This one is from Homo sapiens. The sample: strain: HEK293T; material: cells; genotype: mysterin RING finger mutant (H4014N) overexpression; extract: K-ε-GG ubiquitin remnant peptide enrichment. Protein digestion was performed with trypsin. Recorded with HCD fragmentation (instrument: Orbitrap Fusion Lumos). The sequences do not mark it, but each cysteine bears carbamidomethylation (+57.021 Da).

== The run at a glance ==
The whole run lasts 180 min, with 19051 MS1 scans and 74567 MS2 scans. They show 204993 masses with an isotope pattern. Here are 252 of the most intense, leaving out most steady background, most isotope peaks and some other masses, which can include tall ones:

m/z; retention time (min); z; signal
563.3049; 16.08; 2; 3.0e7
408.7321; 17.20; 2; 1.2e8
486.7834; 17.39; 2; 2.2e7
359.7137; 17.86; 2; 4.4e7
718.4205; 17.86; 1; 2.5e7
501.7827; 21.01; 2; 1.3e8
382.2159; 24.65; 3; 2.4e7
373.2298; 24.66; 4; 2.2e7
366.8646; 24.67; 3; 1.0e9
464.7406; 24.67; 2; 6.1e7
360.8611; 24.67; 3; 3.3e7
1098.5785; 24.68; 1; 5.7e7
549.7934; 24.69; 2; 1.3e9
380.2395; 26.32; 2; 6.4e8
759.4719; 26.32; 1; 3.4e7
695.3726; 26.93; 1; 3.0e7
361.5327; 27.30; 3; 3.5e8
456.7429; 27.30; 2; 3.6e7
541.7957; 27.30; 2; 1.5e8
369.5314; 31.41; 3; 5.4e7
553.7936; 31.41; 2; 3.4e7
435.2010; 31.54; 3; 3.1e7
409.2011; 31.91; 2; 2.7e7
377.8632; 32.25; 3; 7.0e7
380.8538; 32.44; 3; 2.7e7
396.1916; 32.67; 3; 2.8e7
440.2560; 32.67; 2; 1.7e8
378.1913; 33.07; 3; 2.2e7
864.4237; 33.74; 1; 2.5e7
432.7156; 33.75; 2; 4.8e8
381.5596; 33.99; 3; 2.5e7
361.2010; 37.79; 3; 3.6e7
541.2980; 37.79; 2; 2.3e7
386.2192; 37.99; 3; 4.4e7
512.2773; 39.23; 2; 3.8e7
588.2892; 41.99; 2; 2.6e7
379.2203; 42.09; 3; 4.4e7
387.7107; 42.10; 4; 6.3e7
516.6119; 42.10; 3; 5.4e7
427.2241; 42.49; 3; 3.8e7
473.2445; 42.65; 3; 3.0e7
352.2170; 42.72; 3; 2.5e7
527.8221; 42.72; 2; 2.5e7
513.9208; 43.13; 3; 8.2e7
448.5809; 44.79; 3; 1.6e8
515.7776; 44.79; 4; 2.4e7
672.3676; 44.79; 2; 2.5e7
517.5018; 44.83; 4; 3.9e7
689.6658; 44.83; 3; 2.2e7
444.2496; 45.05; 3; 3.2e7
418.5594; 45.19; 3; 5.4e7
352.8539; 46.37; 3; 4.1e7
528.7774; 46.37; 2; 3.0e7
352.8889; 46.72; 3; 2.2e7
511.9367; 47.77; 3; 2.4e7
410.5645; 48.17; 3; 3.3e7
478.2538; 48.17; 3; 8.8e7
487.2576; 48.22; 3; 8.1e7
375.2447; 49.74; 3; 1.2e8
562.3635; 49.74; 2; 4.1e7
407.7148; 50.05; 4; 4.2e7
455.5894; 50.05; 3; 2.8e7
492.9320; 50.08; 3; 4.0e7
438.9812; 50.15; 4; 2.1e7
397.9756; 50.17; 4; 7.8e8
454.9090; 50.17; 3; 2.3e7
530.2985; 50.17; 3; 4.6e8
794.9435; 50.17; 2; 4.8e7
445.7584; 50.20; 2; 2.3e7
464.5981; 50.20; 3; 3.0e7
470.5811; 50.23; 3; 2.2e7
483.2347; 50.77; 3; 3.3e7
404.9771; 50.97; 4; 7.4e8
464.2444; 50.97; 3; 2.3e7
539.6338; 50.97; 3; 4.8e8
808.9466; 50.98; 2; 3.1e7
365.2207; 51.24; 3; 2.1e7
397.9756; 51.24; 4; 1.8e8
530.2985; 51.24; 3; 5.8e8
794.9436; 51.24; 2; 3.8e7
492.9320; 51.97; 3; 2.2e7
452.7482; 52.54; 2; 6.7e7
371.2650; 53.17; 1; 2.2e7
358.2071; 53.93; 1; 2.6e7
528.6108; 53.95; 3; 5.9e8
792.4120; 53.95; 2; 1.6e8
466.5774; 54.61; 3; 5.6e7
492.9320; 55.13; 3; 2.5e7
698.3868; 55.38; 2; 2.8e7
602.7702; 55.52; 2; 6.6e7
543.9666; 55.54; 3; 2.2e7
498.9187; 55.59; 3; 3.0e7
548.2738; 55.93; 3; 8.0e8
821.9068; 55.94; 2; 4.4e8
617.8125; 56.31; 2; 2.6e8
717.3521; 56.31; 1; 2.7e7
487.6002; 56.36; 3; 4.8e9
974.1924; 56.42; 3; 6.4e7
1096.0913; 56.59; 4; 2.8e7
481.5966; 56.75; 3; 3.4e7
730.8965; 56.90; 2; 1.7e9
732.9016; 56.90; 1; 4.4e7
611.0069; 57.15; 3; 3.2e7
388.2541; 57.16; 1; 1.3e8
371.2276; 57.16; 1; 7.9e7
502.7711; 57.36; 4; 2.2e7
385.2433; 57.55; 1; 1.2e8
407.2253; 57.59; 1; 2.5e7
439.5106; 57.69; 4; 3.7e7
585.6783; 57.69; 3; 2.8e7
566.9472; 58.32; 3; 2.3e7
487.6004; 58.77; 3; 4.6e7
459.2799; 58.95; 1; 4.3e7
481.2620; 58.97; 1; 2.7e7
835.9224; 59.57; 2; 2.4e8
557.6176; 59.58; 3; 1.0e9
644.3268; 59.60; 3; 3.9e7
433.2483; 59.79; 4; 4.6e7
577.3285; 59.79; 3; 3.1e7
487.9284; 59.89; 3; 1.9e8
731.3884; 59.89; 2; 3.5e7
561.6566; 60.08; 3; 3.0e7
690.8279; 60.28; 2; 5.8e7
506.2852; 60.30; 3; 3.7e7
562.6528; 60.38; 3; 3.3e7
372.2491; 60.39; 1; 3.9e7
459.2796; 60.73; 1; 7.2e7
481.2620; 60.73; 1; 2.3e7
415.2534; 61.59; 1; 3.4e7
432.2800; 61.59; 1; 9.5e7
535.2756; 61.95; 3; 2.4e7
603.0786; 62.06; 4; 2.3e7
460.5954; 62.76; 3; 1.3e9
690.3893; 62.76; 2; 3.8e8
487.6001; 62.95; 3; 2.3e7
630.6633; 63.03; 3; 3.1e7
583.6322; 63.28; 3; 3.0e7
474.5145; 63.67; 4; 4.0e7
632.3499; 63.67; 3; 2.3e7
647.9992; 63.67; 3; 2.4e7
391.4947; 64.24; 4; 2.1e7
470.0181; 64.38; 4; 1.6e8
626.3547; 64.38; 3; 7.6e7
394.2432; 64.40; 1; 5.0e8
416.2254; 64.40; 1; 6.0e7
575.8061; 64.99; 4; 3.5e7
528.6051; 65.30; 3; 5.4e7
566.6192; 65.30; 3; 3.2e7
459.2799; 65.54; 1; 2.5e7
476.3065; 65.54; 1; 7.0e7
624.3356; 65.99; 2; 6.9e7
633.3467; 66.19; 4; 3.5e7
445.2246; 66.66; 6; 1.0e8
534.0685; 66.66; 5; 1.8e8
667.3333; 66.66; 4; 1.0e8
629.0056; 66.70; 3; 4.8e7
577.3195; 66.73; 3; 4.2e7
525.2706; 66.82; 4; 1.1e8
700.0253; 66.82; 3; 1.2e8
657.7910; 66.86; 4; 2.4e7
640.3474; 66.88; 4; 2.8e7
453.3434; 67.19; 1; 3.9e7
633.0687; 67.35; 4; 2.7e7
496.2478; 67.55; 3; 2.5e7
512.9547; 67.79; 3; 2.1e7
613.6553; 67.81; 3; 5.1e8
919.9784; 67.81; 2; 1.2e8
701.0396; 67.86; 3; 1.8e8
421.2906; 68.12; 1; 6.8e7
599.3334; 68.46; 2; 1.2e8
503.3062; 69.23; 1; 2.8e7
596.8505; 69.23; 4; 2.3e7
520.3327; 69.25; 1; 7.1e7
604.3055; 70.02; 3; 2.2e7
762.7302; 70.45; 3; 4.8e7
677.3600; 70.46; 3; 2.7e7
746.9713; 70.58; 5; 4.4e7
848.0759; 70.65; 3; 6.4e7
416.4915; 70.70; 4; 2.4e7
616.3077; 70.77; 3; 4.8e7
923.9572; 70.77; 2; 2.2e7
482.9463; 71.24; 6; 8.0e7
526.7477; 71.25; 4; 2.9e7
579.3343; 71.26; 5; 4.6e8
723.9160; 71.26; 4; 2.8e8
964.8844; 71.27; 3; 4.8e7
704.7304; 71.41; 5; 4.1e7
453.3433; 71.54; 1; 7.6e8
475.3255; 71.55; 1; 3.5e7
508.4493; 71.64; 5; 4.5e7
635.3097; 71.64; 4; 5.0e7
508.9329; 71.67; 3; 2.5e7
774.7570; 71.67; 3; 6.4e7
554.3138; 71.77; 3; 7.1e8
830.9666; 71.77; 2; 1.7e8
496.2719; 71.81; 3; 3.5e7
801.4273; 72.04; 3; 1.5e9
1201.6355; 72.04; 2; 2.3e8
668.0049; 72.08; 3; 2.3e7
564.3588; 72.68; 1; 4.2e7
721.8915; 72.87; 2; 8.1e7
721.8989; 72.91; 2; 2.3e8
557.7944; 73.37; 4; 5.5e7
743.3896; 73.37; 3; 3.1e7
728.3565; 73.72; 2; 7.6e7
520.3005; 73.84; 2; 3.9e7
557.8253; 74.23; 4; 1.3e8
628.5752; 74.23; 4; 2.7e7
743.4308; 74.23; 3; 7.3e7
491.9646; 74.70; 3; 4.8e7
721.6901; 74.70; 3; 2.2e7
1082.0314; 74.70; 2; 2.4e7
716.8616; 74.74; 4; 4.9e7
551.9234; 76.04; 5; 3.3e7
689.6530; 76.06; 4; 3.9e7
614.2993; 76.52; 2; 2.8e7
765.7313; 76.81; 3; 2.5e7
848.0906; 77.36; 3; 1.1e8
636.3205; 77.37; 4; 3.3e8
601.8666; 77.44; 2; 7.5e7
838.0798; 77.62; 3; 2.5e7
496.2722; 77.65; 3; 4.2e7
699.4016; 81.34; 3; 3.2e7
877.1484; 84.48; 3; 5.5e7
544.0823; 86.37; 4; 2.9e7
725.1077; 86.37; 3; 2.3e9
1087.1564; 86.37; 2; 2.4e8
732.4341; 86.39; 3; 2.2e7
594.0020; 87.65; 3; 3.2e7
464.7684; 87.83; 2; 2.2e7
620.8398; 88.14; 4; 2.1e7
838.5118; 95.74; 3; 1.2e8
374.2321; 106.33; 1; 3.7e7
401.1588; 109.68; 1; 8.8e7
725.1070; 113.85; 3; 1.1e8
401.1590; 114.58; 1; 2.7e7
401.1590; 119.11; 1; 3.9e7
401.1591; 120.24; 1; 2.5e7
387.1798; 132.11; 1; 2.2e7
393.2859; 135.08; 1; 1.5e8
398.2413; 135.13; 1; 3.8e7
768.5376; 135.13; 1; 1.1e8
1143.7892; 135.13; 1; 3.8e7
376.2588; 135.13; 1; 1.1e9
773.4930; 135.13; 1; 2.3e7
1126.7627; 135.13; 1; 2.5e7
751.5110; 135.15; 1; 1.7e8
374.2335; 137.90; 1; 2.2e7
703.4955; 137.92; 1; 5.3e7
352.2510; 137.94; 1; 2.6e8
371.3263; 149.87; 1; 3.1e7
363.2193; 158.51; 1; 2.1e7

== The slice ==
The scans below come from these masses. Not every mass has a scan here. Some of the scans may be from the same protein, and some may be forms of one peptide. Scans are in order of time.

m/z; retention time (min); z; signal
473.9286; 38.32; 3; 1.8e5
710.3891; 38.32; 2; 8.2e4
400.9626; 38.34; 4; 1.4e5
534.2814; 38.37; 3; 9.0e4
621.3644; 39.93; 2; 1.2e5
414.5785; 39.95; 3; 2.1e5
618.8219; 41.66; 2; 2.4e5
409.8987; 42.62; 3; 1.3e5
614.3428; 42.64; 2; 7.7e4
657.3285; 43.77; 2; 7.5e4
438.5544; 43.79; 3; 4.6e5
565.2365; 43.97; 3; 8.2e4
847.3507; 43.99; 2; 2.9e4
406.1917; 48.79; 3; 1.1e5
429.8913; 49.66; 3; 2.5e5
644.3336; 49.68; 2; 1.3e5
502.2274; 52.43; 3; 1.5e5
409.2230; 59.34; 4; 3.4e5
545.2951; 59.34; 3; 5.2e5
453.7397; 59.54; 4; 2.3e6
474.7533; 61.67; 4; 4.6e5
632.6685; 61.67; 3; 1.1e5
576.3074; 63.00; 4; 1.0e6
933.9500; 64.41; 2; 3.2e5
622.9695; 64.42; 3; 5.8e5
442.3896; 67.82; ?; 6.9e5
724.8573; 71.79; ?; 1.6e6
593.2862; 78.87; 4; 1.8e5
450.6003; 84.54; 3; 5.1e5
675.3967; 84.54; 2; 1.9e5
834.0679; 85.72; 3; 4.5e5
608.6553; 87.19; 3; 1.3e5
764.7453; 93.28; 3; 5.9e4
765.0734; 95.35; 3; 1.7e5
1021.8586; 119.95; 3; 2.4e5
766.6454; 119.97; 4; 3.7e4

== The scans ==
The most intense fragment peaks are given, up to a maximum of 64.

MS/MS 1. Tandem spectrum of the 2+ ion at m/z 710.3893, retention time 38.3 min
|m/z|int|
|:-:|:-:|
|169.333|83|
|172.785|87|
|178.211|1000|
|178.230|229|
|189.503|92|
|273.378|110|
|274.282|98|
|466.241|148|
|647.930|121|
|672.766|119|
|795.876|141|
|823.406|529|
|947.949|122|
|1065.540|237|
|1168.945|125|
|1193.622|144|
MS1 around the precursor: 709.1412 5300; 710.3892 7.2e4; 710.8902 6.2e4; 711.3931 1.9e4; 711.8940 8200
Candidate: ILQK(gg)GQTAYQR (confidence 90%)
Protein: Zinc finger MYM-type protein 4 (ZMYM4, Q5VZL5) (or a close relative)
Peak labels: 466.241 [y3], 823.406 [y7], 1065.540 [y8], 1193.622 [y9]

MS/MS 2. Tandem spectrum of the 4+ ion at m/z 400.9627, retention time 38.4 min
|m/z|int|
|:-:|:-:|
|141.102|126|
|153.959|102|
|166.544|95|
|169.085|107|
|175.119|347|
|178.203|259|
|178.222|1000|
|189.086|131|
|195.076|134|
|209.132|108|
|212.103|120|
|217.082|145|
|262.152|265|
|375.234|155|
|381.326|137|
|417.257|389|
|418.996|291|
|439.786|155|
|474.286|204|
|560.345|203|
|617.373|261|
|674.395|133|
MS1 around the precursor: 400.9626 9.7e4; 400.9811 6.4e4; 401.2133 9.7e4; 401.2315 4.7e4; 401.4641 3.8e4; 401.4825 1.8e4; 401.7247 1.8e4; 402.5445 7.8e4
Candidate: QESEPDKLTVGK(gg)R (confidence 90%)
Protein: Zinc finger MYM-type protein 4 (ZMYM4, Q5VZL5)
Peak labels: 175.119 [y1], 209.132 [y2(2+)], 417.257 [y2], 674.395 [y5]

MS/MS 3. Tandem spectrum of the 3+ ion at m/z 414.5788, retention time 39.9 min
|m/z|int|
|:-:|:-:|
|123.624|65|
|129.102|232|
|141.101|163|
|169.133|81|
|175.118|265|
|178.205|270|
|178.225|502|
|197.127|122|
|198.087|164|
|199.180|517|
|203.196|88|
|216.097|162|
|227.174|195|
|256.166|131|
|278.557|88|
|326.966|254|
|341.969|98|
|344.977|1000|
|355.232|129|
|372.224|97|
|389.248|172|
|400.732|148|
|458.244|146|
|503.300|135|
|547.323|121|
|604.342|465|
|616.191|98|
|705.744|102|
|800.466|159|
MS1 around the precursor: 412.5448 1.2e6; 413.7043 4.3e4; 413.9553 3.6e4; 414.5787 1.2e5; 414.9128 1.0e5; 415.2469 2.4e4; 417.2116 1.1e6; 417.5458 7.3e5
Candidate: LIQSPVTNK(gg)K (confidence 98%)
Protein: Glucosaminyl-phosphatidylinositol-acyltransferase PIGW (PIGW, Q7Z7B1)
Peak labels: 129.102 [y1-H2O], 199.180 [a2], 227.174 [b2], 355.232 [b3], 372.224 [y2-NH3], 389.248 [y2], 400.732 [y6(2+)], 503.300 [y3], 604.342 [y4], 800.466 [y6]

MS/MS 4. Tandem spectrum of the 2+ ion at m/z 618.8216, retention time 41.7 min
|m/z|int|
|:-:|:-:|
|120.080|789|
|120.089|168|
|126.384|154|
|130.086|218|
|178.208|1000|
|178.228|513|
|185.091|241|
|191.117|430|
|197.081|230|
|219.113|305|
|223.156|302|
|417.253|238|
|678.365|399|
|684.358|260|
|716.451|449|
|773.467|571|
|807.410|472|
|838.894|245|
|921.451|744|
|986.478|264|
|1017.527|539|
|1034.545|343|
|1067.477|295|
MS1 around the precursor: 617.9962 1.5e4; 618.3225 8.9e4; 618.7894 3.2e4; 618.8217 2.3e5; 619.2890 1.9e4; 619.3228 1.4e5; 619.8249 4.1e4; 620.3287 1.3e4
Candidate: TTLNEFK(gg)NR (confidence 90%)
Protein: Serine/threonine-protein kinase RIO3 (RIOK3, O14730)
Peak labels: 120.080 [immonium F], 185.091 [b2-H2O], 678.365 [y4], 807.410 [y5], 921.451 [y6], 1017.527 [y7-NH3], 1034.545 [y7]

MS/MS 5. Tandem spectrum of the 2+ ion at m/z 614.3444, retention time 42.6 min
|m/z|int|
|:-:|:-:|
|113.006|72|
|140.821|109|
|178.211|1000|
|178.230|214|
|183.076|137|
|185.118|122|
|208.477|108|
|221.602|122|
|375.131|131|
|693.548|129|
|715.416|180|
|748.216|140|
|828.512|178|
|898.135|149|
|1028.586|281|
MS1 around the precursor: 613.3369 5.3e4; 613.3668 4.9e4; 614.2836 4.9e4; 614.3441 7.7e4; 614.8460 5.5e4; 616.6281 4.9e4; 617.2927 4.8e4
Candidate: AQAELNALK(gg)R (confidence 90%)
Protein: Tumor susceptibility gene 101 protein (TSG101, Q99816)
Peak labels: 183.076 [b2-NH3], 715.416 [y5], 828.512 [y6], 1028.586 [y8]

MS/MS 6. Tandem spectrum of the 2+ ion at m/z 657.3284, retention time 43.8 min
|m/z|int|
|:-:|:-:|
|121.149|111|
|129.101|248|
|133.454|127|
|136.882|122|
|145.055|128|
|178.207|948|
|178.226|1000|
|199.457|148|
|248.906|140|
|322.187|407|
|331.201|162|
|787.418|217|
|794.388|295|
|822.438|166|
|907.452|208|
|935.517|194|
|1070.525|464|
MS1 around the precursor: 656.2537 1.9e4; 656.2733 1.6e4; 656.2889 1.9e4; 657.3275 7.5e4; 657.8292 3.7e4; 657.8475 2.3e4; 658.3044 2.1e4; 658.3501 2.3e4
Candidate: DKYIK(gg)DDFR (confidence 99%)
Protein: Serine/threonine-protein kinase RIO3 (RIOK3, O14730)
Peak labels: 322.187 [y2], 794.388 [y5], 907.452 [y6], 1070.525 [y7]

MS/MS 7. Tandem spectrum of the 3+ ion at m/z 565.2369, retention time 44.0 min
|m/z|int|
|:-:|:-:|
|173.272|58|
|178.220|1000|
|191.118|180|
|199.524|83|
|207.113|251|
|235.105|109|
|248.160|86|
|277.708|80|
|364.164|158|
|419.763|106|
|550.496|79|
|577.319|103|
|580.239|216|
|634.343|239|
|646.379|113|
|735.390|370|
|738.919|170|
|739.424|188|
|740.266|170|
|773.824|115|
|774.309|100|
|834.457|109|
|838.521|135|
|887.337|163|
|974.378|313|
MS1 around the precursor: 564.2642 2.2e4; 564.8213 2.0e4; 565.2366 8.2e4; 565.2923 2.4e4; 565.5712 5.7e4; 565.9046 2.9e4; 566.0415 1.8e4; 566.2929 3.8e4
Candidate: FSGADK(gg)SFCSEGCK (confidence 99%)
Protein: Zinc finger MYM-type protein 4 (ZMYM4, Q5VZL5)
Peak labels: 207.113 [a2], 235.105 [b2], 364.164 [y3], 580.239 [y5], 740.266 [y6], 773.824 [y13(2+)], 774.309 [b13(2+)], 887.337 [y7], 974.378 [y8]

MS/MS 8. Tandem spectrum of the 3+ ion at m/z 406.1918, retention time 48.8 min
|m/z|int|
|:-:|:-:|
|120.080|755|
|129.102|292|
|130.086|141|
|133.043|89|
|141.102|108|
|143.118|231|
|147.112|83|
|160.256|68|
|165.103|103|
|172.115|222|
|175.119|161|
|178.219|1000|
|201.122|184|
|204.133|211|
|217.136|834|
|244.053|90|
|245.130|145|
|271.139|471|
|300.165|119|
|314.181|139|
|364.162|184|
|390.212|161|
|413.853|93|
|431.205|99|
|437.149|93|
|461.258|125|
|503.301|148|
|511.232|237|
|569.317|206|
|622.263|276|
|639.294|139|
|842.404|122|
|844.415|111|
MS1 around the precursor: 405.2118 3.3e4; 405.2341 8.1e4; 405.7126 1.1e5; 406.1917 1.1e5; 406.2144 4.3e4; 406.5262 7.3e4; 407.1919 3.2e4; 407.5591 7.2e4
Candidate: GK(gg)MFQFCGK (confidence 99%)
Protein: Zinc finger MYM-type protein 4 (ZMYM4, Q5VZL5)
Peak labels: 120.080 [immonium F], 129.102 [y1-H2O], 130.086 [y1-NH3], 133.043 [immonium C(cam)], 147.112 [y1], 204.133 [y2], 300.165 [b2], 364.162 [y3], 431.205 [b3], 511.232 [y4], 622.263 [y5-NH3], 639.294 [y5]

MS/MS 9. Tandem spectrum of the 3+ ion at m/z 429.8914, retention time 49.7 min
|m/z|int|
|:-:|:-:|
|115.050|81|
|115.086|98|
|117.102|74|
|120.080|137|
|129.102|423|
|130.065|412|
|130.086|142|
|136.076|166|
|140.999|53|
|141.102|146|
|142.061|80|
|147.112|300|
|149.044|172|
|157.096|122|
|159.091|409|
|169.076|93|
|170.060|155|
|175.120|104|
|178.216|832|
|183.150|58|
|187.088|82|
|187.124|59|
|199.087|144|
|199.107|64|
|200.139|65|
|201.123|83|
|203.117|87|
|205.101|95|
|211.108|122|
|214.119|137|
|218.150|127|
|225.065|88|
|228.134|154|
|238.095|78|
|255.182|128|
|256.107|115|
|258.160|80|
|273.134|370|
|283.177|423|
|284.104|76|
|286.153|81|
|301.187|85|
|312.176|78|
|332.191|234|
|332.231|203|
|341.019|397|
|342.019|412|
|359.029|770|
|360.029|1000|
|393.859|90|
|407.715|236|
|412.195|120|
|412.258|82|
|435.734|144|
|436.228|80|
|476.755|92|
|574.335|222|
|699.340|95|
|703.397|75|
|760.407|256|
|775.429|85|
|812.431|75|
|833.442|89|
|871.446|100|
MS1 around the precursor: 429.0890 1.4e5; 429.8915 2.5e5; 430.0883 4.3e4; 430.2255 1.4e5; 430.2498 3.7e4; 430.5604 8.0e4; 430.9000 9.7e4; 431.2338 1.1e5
Candidate: NWVQWK(gg)NAK (confidence 95%)
Protein: Zinc finger MYM-type protein 4 (ZMYM4, Q5VZL5)
Peak labels: 129.102 [y1-H2O], 130.086 [y1-NH3], 147.112 [y1], 159.091 [immonium W], 200.139 [y2-H2O], 201.123 [y2-NH3], 218.150 [y2], 273.134 [a2], 284.104 [b2-NH3], 332.191 [y3], 436.228 [y6-NH3(2+)], 760.407 [y5], 871.446 [y6-NH3]

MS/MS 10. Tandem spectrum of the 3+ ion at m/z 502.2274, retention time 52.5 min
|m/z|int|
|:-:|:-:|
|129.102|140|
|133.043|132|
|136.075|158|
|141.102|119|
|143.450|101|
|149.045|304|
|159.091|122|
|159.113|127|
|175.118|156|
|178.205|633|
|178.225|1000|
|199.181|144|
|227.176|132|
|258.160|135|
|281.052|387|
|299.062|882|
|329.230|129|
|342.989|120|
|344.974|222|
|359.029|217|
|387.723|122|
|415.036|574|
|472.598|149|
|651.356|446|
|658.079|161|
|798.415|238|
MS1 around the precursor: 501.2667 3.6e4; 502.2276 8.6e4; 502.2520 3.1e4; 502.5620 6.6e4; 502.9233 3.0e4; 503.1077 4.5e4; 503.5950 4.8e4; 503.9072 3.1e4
Candidate: LCSDACFSK(gg)FR (confidence 90%)
Protein: Zinc finger MYM-type protein 4 (ZMYM4, Q5VZL5)
Peak labels: 133.043 [immonium C(cam)], 175.118 [y1], 651.356 [y4], 798.415 [y5]

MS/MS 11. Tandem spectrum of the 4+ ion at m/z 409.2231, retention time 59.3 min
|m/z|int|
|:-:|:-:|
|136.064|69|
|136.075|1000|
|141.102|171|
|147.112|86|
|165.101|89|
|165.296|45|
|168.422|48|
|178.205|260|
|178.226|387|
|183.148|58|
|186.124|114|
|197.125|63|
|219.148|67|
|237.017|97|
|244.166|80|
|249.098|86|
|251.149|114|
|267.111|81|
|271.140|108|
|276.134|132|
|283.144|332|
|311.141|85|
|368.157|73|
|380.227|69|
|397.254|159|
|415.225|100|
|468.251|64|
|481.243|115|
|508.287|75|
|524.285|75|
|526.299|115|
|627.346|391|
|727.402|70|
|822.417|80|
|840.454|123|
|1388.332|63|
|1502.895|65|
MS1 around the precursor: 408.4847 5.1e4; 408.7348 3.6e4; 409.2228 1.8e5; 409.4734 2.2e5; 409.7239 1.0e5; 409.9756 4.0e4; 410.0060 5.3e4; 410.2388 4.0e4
Candidate: YFQLK(gg)NVTEHLK (confidence 99%)
Protein: Zinc finger MYM-type protein 4 (ZMYM4, Q5VZL5)
Peak labels: 136.075 [immonium Y], 147.112 [y1], 251.149 [HL internal], 276.134 [FQ internal], 283.144 [a2], 311.141 [b2], 368.157 [TEH internal], 380.227 [y3-NH3], 397.254 [y3], 481.243 [TEHL internal], 508.287 [y4-H2O], 526.299 [y4], 627.346 [y5], 727.402 [y11-NH3(2+)], 840.454 [y7]

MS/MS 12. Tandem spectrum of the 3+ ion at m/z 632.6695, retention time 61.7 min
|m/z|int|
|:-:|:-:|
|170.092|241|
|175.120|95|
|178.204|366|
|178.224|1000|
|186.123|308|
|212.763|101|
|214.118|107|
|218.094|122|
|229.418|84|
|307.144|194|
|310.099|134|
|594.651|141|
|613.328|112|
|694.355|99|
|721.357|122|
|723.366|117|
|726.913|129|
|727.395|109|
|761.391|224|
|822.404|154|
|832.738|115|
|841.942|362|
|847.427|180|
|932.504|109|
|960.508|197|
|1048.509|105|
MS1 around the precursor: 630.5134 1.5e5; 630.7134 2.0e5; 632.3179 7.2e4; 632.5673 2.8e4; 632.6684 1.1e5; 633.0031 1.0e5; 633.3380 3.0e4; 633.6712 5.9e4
Candidate: NVTEHLK(gg)LSFAHVMR (confidence 90%)
Protein: Zinc finger MYM-type protein 4 (ZMYM4, Q5VZL5)
Peak labels: 175.120 [y1], 186.123 [a2], 214.118 [b2], 613.328 [y5], 694.355 [b6], 841.942 [y13(2+)], 847.427 [y7], 960.508 [y8]

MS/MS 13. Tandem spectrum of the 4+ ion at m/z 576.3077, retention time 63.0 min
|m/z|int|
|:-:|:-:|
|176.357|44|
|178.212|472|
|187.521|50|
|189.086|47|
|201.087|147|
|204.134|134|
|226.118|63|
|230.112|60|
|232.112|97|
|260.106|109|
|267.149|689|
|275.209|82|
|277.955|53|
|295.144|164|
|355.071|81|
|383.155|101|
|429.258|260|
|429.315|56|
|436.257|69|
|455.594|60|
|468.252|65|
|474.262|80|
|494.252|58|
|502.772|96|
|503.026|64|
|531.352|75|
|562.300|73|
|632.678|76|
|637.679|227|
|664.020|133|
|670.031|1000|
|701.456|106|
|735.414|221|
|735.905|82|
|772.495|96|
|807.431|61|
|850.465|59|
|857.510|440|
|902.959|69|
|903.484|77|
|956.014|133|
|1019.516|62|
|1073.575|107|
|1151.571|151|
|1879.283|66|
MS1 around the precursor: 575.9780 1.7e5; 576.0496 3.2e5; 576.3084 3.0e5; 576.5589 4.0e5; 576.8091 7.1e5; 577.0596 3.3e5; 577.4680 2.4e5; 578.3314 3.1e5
Candidate: FFPPLQK(gg)QESEPDKLTVGK (confidence 90%)
Protein: Zinc finger MYM-type protein 4 (ZMYM4, Q5VZL5)
Peak labels: 204.134 [y2], 267.149 [a2], 295.144 [b2], 429.258 [y8(2+)], 436.257 [PPLQ internal], 502.772 [y17(4+)], 503.026 [y17(4+)+i], 637.679 [y16(3+)], 670.031 [y17(3+)], 857.510 [y8], 956.014 [y16(2+)]

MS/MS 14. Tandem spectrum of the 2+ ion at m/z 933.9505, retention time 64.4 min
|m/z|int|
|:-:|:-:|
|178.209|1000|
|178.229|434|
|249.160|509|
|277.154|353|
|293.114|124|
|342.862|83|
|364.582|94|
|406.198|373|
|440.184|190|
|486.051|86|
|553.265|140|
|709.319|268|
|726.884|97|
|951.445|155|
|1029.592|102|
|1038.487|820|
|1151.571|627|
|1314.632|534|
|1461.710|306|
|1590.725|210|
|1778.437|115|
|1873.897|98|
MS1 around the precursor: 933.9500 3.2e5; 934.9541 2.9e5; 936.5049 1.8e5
Candidate: LYEFYLSK(gg)CSESVK (confidence 99%)
Protein: Zinc finger MYM-type protein 4 (ZMYM4, Q5VZL5)
Peak labels: 249.160 [a2], 277.154 [b2], 293.114 [YE internal], 406.198 [b3], 440.184 [YEF internal], 553.265 [b4], 709.319 [y6], 951.445 [y7], 1038.487 [y8], 1151.571 [y9], 1314.632 [y10], 1461.710 [y11], 1590.725 [y12]

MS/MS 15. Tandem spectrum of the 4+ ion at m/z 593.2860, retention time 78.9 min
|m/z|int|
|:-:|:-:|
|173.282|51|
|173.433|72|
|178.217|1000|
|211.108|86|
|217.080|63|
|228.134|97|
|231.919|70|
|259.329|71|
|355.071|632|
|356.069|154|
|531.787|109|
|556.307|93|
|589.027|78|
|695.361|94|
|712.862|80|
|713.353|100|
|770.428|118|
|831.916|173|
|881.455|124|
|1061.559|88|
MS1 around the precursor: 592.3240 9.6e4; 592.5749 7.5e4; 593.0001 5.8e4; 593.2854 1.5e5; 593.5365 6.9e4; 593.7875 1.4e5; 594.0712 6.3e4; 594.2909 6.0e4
Candidate: LNSEEMK(gg)EAYYQTLHLMR (confidence 90%)
Protein: Serine/threonine-protein kinase RIO3 (RIOK3, O14730)
Peak labels: 211.108 [b2-NH3], 228.134 [b2], 556.307 [y4], 589.027 [parent-NH3(4+)], 712.862 [y11(2+)], 770.428 [y6], 881.455 [y7-NH3], 1061.559 [y8]

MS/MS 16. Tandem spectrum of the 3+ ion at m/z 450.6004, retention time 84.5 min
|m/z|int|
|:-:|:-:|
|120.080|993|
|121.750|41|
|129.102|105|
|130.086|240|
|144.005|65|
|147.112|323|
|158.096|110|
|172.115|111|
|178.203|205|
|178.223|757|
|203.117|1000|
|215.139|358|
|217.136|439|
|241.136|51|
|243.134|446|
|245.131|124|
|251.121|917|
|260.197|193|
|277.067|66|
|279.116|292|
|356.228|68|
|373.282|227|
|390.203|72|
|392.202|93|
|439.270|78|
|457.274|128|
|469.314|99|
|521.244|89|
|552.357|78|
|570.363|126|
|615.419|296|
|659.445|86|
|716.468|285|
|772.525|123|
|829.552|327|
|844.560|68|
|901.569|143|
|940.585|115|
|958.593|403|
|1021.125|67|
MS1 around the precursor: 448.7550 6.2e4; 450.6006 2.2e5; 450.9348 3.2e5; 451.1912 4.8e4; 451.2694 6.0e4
Candidate: FMIELTK(gg)LLK (confidence 99%)
Protein: Zinc finger MYM-type protein 4 (ZMYM4, Q5VZL5)
Peak labels: 120.080 [immonium F], 129.102 [y1-H2O], 130.086 [y1-NH3], 147.112 [y1], 215.139 [LT internal], 217.136 [MI-CO internal], 243.134 [IE internal], 245.131 [MI internal], 251.121 [a2], 260.197 [y2], 279.116 [b2], 356.228 [K(gg)L internal], 373.282 [y3], 392.202 [b3], 469.314 [K(gg)LL internal], 521.244 [b4], 570.363 [LTK(gg)L internal], 615.419 [y4], 716.468 [y5], 829.552 [y6], 940.585 [y7-H2O], 958.593 [y7]

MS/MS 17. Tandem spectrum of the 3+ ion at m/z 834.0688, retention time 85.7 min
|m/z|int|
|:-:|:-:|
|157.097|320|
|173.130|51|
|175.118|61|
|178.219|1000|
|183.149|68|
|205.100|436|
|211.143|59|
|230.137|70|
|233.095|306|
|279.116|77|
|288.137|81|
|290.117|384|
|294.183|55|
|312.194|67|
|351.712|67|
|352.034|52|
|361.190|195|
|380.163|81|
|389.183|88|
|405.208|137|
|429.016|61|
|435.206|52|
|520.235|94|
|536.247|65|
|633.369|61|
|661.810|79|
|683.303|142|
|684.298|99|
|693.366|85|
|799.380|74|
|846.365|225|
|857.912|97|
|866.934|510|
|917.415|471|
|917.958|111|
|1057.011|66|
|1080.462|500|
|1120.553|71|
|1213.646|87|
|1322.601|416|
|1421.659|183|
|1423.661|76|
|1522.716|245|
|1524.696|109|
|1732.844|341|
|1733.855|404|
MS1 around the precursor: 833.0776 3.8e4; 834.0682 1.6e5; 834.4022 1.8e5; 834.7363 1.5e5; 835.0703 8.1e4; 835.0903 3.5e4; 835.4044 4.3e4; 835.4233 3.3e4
Candidate: TMGVMFTPLTVK(gg)YAYYDTER (confidence 99%)
Protein: Eukaryotic translation initiation factor 3 subunit F (EIF3F, O00303)
Peak labels: 157.097 [GV internal], 175.118 [y1], 183.149 [PL-CO internal], 205.100 [a2], 211.143 [PL internal], 233.095 [b2], 279.116 [MF internal], 288.137 [MGV internal], 290.117 [b3], 294.183 [TPL-H2O internal], 312.194 [TPL internal], 361.190 [a4], 380.163 [MFT internal], 389.183 [b4], 405.208 [y3], 435.206 [GVMF internal], 520.235 [b5], 661.810 [y9(2+)], 683.303 [y5], 846.365 [y6], 857.912 [y13-H2O(2+)], 866.934 [y13(2+)], 917.415 [y7], 1080.462 [y8], 1322.601 [y9], 1421.659 [y10], 1522.716 [y11], 1732.844 [y13], 1733.855 [y13+i]

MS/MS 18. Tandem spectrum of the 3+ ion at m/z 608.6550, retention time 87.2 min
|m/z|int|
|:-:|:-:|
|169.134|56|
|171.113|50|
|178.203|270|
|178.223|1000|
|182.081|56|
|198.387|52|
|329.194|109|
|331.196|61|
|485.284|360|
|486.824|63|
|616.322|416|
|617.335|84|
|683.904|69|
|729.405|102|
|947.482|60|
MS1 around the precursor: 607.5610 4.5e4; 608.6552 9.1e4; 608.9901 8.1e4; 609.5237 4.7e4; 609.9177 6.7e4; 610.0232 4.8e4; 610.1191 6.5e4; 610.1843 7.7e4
Candidate: MSIK(gg)AYVSTLMGVPGR (confidence 90%)
Protein: Eukaryotic translation initiation factor 3 subunit F (EIF3F, O00303)
Peak labels: 329.194 [y3], 485.284 [y5], 616.322 [y6], 729.405 [y7]

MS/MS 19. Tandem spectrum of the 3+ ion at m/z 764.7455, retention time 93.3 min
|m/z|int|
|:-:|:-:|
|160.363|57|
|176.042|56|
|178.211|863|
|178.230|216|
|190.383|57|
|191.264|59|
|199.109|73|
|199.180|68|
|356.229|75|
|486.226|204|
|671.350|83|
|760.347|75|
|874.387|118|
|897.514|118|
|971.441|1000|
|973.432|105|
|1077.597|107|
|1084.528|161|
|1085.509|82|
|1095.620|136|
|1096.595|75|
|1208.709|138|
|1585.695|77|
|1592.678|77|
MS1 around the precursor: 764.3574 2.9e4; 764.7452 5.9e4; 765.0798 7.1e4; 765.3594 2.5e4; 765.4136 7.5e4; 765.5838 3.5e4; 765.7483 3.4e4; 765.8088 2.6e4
Candidate: LLK(gg)IWEPTILPNGYMFSR (confidence 90%)
Protein: Zinc finger MYM-type protein 4 (ZMYM4, Q5VZL5)
Peak labels: 199.109 [PT internal], 199.180 [a2], 356.229 [LK(gg) internal], 486.226 [y8(2+)], 671.350 [K(gg)IWE internal], 760.347 [y6], 874.387 [y7], 897.514 [b6], 971.441 [y8], 1084.528 [y9], 1095.620 [b8], 1208.709 [b9]

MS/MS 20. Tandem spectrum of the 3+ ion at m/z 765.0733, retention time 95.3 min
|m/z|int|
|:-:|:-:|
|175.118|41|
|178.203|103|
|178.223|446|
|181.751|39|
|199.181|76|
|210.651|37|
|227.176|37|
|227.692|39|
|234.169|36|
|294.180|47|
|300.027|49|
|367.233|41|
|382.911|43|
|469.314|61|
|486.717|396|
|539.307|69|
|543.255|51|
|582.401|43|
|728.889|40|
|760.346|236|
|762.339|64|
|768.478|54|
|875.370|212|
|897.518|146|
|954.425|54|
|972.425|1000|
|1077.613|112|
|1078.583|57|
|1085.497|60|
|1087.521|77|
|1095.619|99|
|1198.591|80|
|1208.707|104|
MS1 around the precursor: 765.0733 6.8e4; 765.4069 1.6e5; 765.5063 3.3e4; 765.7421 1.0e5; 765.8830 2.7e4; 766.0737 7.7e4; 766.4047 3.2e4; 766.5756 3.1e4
Against scan 19, this peptide measures about 0.98 Da heavier. Shared peaks include scan 19's b6, b8, b9 and y6. Shifted by that mass, divided by the ion's charge: scan 19's y7 to 875.370, y8 to 972.425, y8(2+) to 486.717, y9 to 1085.497.
Candidate: LLK(gg)IWEPTILPN(deam)GYMFSR (confidence 90%)
Protein: Zinc finger MYM-type protein 4 (ZMYM4, Q5VZL5)
Peak labels: 175.118 [y1], 199.181 [a2], 227.176 [b2], 469.314 [b3], 486.717 [y8(2+)], 539.307 [b8-H2O(2+)], 543.255 [y9(2+)], 582.401 [b4], 760.346 [y6], 768.478 [b5], 875.370 [y7], 897.518 [b6], 954.425 [y8-H2O], 972.425 [y8], 1077.613 [b8-H2O], 1078.583 [b8-NH3], 1085.497 [y9], 1095.619 [b8], 1198.591 [y10], 1208.707 [b9]

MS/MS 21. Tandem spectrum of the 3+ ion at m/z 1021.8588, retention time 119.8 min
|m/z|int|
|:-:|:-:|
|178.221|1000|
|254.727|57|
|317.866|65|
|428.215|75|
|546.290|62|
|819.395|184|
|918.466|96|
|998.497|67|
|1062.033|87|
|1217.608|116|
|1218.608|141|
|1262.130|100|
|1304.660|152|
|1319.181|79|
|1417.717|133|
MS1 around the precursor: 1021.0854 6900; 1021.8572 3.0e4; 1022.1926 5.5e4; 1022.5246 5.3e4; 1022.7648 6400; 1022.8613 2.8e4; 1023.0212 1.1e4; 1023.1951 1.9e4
Candidate: IQDALSTVLQYAEDVLSGK(gg)VSADNTVGR (confidence 90%)
Protein: Eukaryotic translation initiation factor 3 subunit F (EIF3F, O00303)
Peak labels: 428.215 [b4], 546.290 [y5], 819.395 [y8], 918.466 [y9], 1062.033 [y19(2+)], 1217.608 [y11], 1218.608 [y22(2+)], 1262.130 [y23(2+)], 1304.660 [y12], 1417.717 [y13]

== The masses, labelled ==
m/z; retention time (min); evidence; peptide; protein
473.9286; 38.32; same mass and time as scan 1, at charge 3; ILQK(gg)GQTAYQR; ZMYM4 (or a close relative)
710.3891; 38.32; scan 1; ILQK(gg)GQTAYQR; ZMYM4 (or a close relative)
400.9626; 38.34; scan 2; QESEPDKLTVGK(gg)R; ZMYM4
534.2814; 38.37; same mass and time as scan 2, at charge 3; QESEPDKLTVGK(gg)R; ZMYM4
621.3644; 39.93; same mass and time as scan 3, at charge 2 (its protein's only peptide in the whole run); LIQSPVTNK(gg)K; PIGW (rests on one peptide)
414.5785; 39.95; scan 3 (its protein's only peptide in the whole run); LIQSPVTNK(gg)K; PIGW (rests on one peptide)
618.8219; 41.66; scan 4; TTLNEFK(gg)NR; RIOK3
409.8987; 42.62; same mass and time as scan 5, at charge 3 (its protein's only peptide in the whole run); AQAELNALK(gg)R; TSG101 (rests on one peptide)
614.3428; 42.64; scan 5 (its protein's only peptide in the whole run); AQAELNALK(gg)R; TSG101 (rests on one peptide)
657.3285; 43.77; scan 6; DKYIK(gg)DDFR; RIOK3
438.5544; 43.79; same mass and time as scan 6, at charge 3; DKYIK(gg)DDFR; RIOK3
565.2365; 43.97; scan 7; FSGADK(gg)SFCSEGCK; ZMYM4
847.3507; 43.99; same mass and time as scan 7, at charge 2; FSGADK(gg)SFCSEGCK; ZMYM4
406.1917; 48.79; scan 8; GK(gg)MFQFCGK; ZMYM4
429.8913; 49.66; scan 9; NWVQWK(gg)NAK; ZMYM4
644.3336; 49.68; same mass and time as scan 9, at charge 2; NWVQWK(gg)NAK; ZMYM4
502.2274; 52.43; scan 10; LCSDACFSK(gg)FR; ZMYM4
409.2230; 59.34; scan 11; YFQLK(gg)NVTEHLK; ZMYM4
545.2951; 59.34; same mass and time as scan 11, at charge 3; YFQLK(gg)NVTEHLK; ZMYM4
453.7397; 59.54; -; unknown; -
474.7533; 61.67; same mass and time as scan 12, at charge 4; NVTEHLK(gg)LSFAHVMR; ZMYM4
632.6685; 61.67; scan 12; NVTEHLK(gg)LSFAHVMR; ZMYM4
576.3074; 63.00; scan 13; FFPPLQK(gg)QESEPDKLTVGK; ZMYM4
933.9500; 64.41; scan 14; LYEFYLSK(gg)CSESVK; ZMYM4
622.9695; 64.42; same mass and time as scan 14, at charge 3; LYEFYLSK(gg)CSESVK; ZMYM4
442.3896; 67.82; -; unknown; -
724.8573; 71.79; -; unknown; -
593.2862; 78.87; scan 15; LNSEEMK(gg)EAYYQTLHLMR; RIOK3
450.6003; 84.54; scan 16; FMIELTK(gg)LLK; ZMYM4
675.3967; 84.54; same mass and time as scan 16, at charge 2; FMIELTK(gg)LLK; ZMYM4
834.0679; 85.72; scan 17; TMGVMFTPLTVK(gg)YAYYDTER; EIF3F
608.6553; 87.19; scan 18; MSIK(gg)AYVSTLMGVPGR; EIF3F
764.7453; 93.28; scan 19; LLK(gg)IWEPTILPNGYMFSR; ZMYM4
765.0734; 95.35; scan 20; LLK(gg)IWEPTILPN(deam)GYMFSR; ZMYM4
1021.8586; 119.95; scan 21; IQDALSTVLQYAEDVLSGK(gg)VSADNTVGR; EIF3F
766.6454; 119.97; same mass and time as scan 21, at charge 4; IQDALSTVLQYAEDVLSGK(gg)VSADNTVGR; EIF3F

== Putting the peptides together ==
- Scans 1, 2, 7, 8, 9, 10, 11, 12, 13, 14, 16, 19 and 20: 12 peptides of Zinc finger MYM-type protein 4 (ZMYM4, Q5VZL5). These scans cover residues 347-357, 466-476, 705-713, 744-757, 1216-1224, 1335-1359, 1390-1409, 1425-1444 and 1472-1485 of its 1548 residues. 1 of the peptides could also come from a close relative.
- Scans 4, 6 and 15: 3 peptides of Serine/threonine-protein kinase RIO3 (RIOK3, O14730). These scans cover residues 294-311 and 377-394 of its 519 residues.
- Scans 17, 18 and 21: 3 peptides of Eukaryotic translation initiation factor 3 subunit F (EIF3F, O00303). These scans cover residues 211-246 and 279-306 of its 357 residues.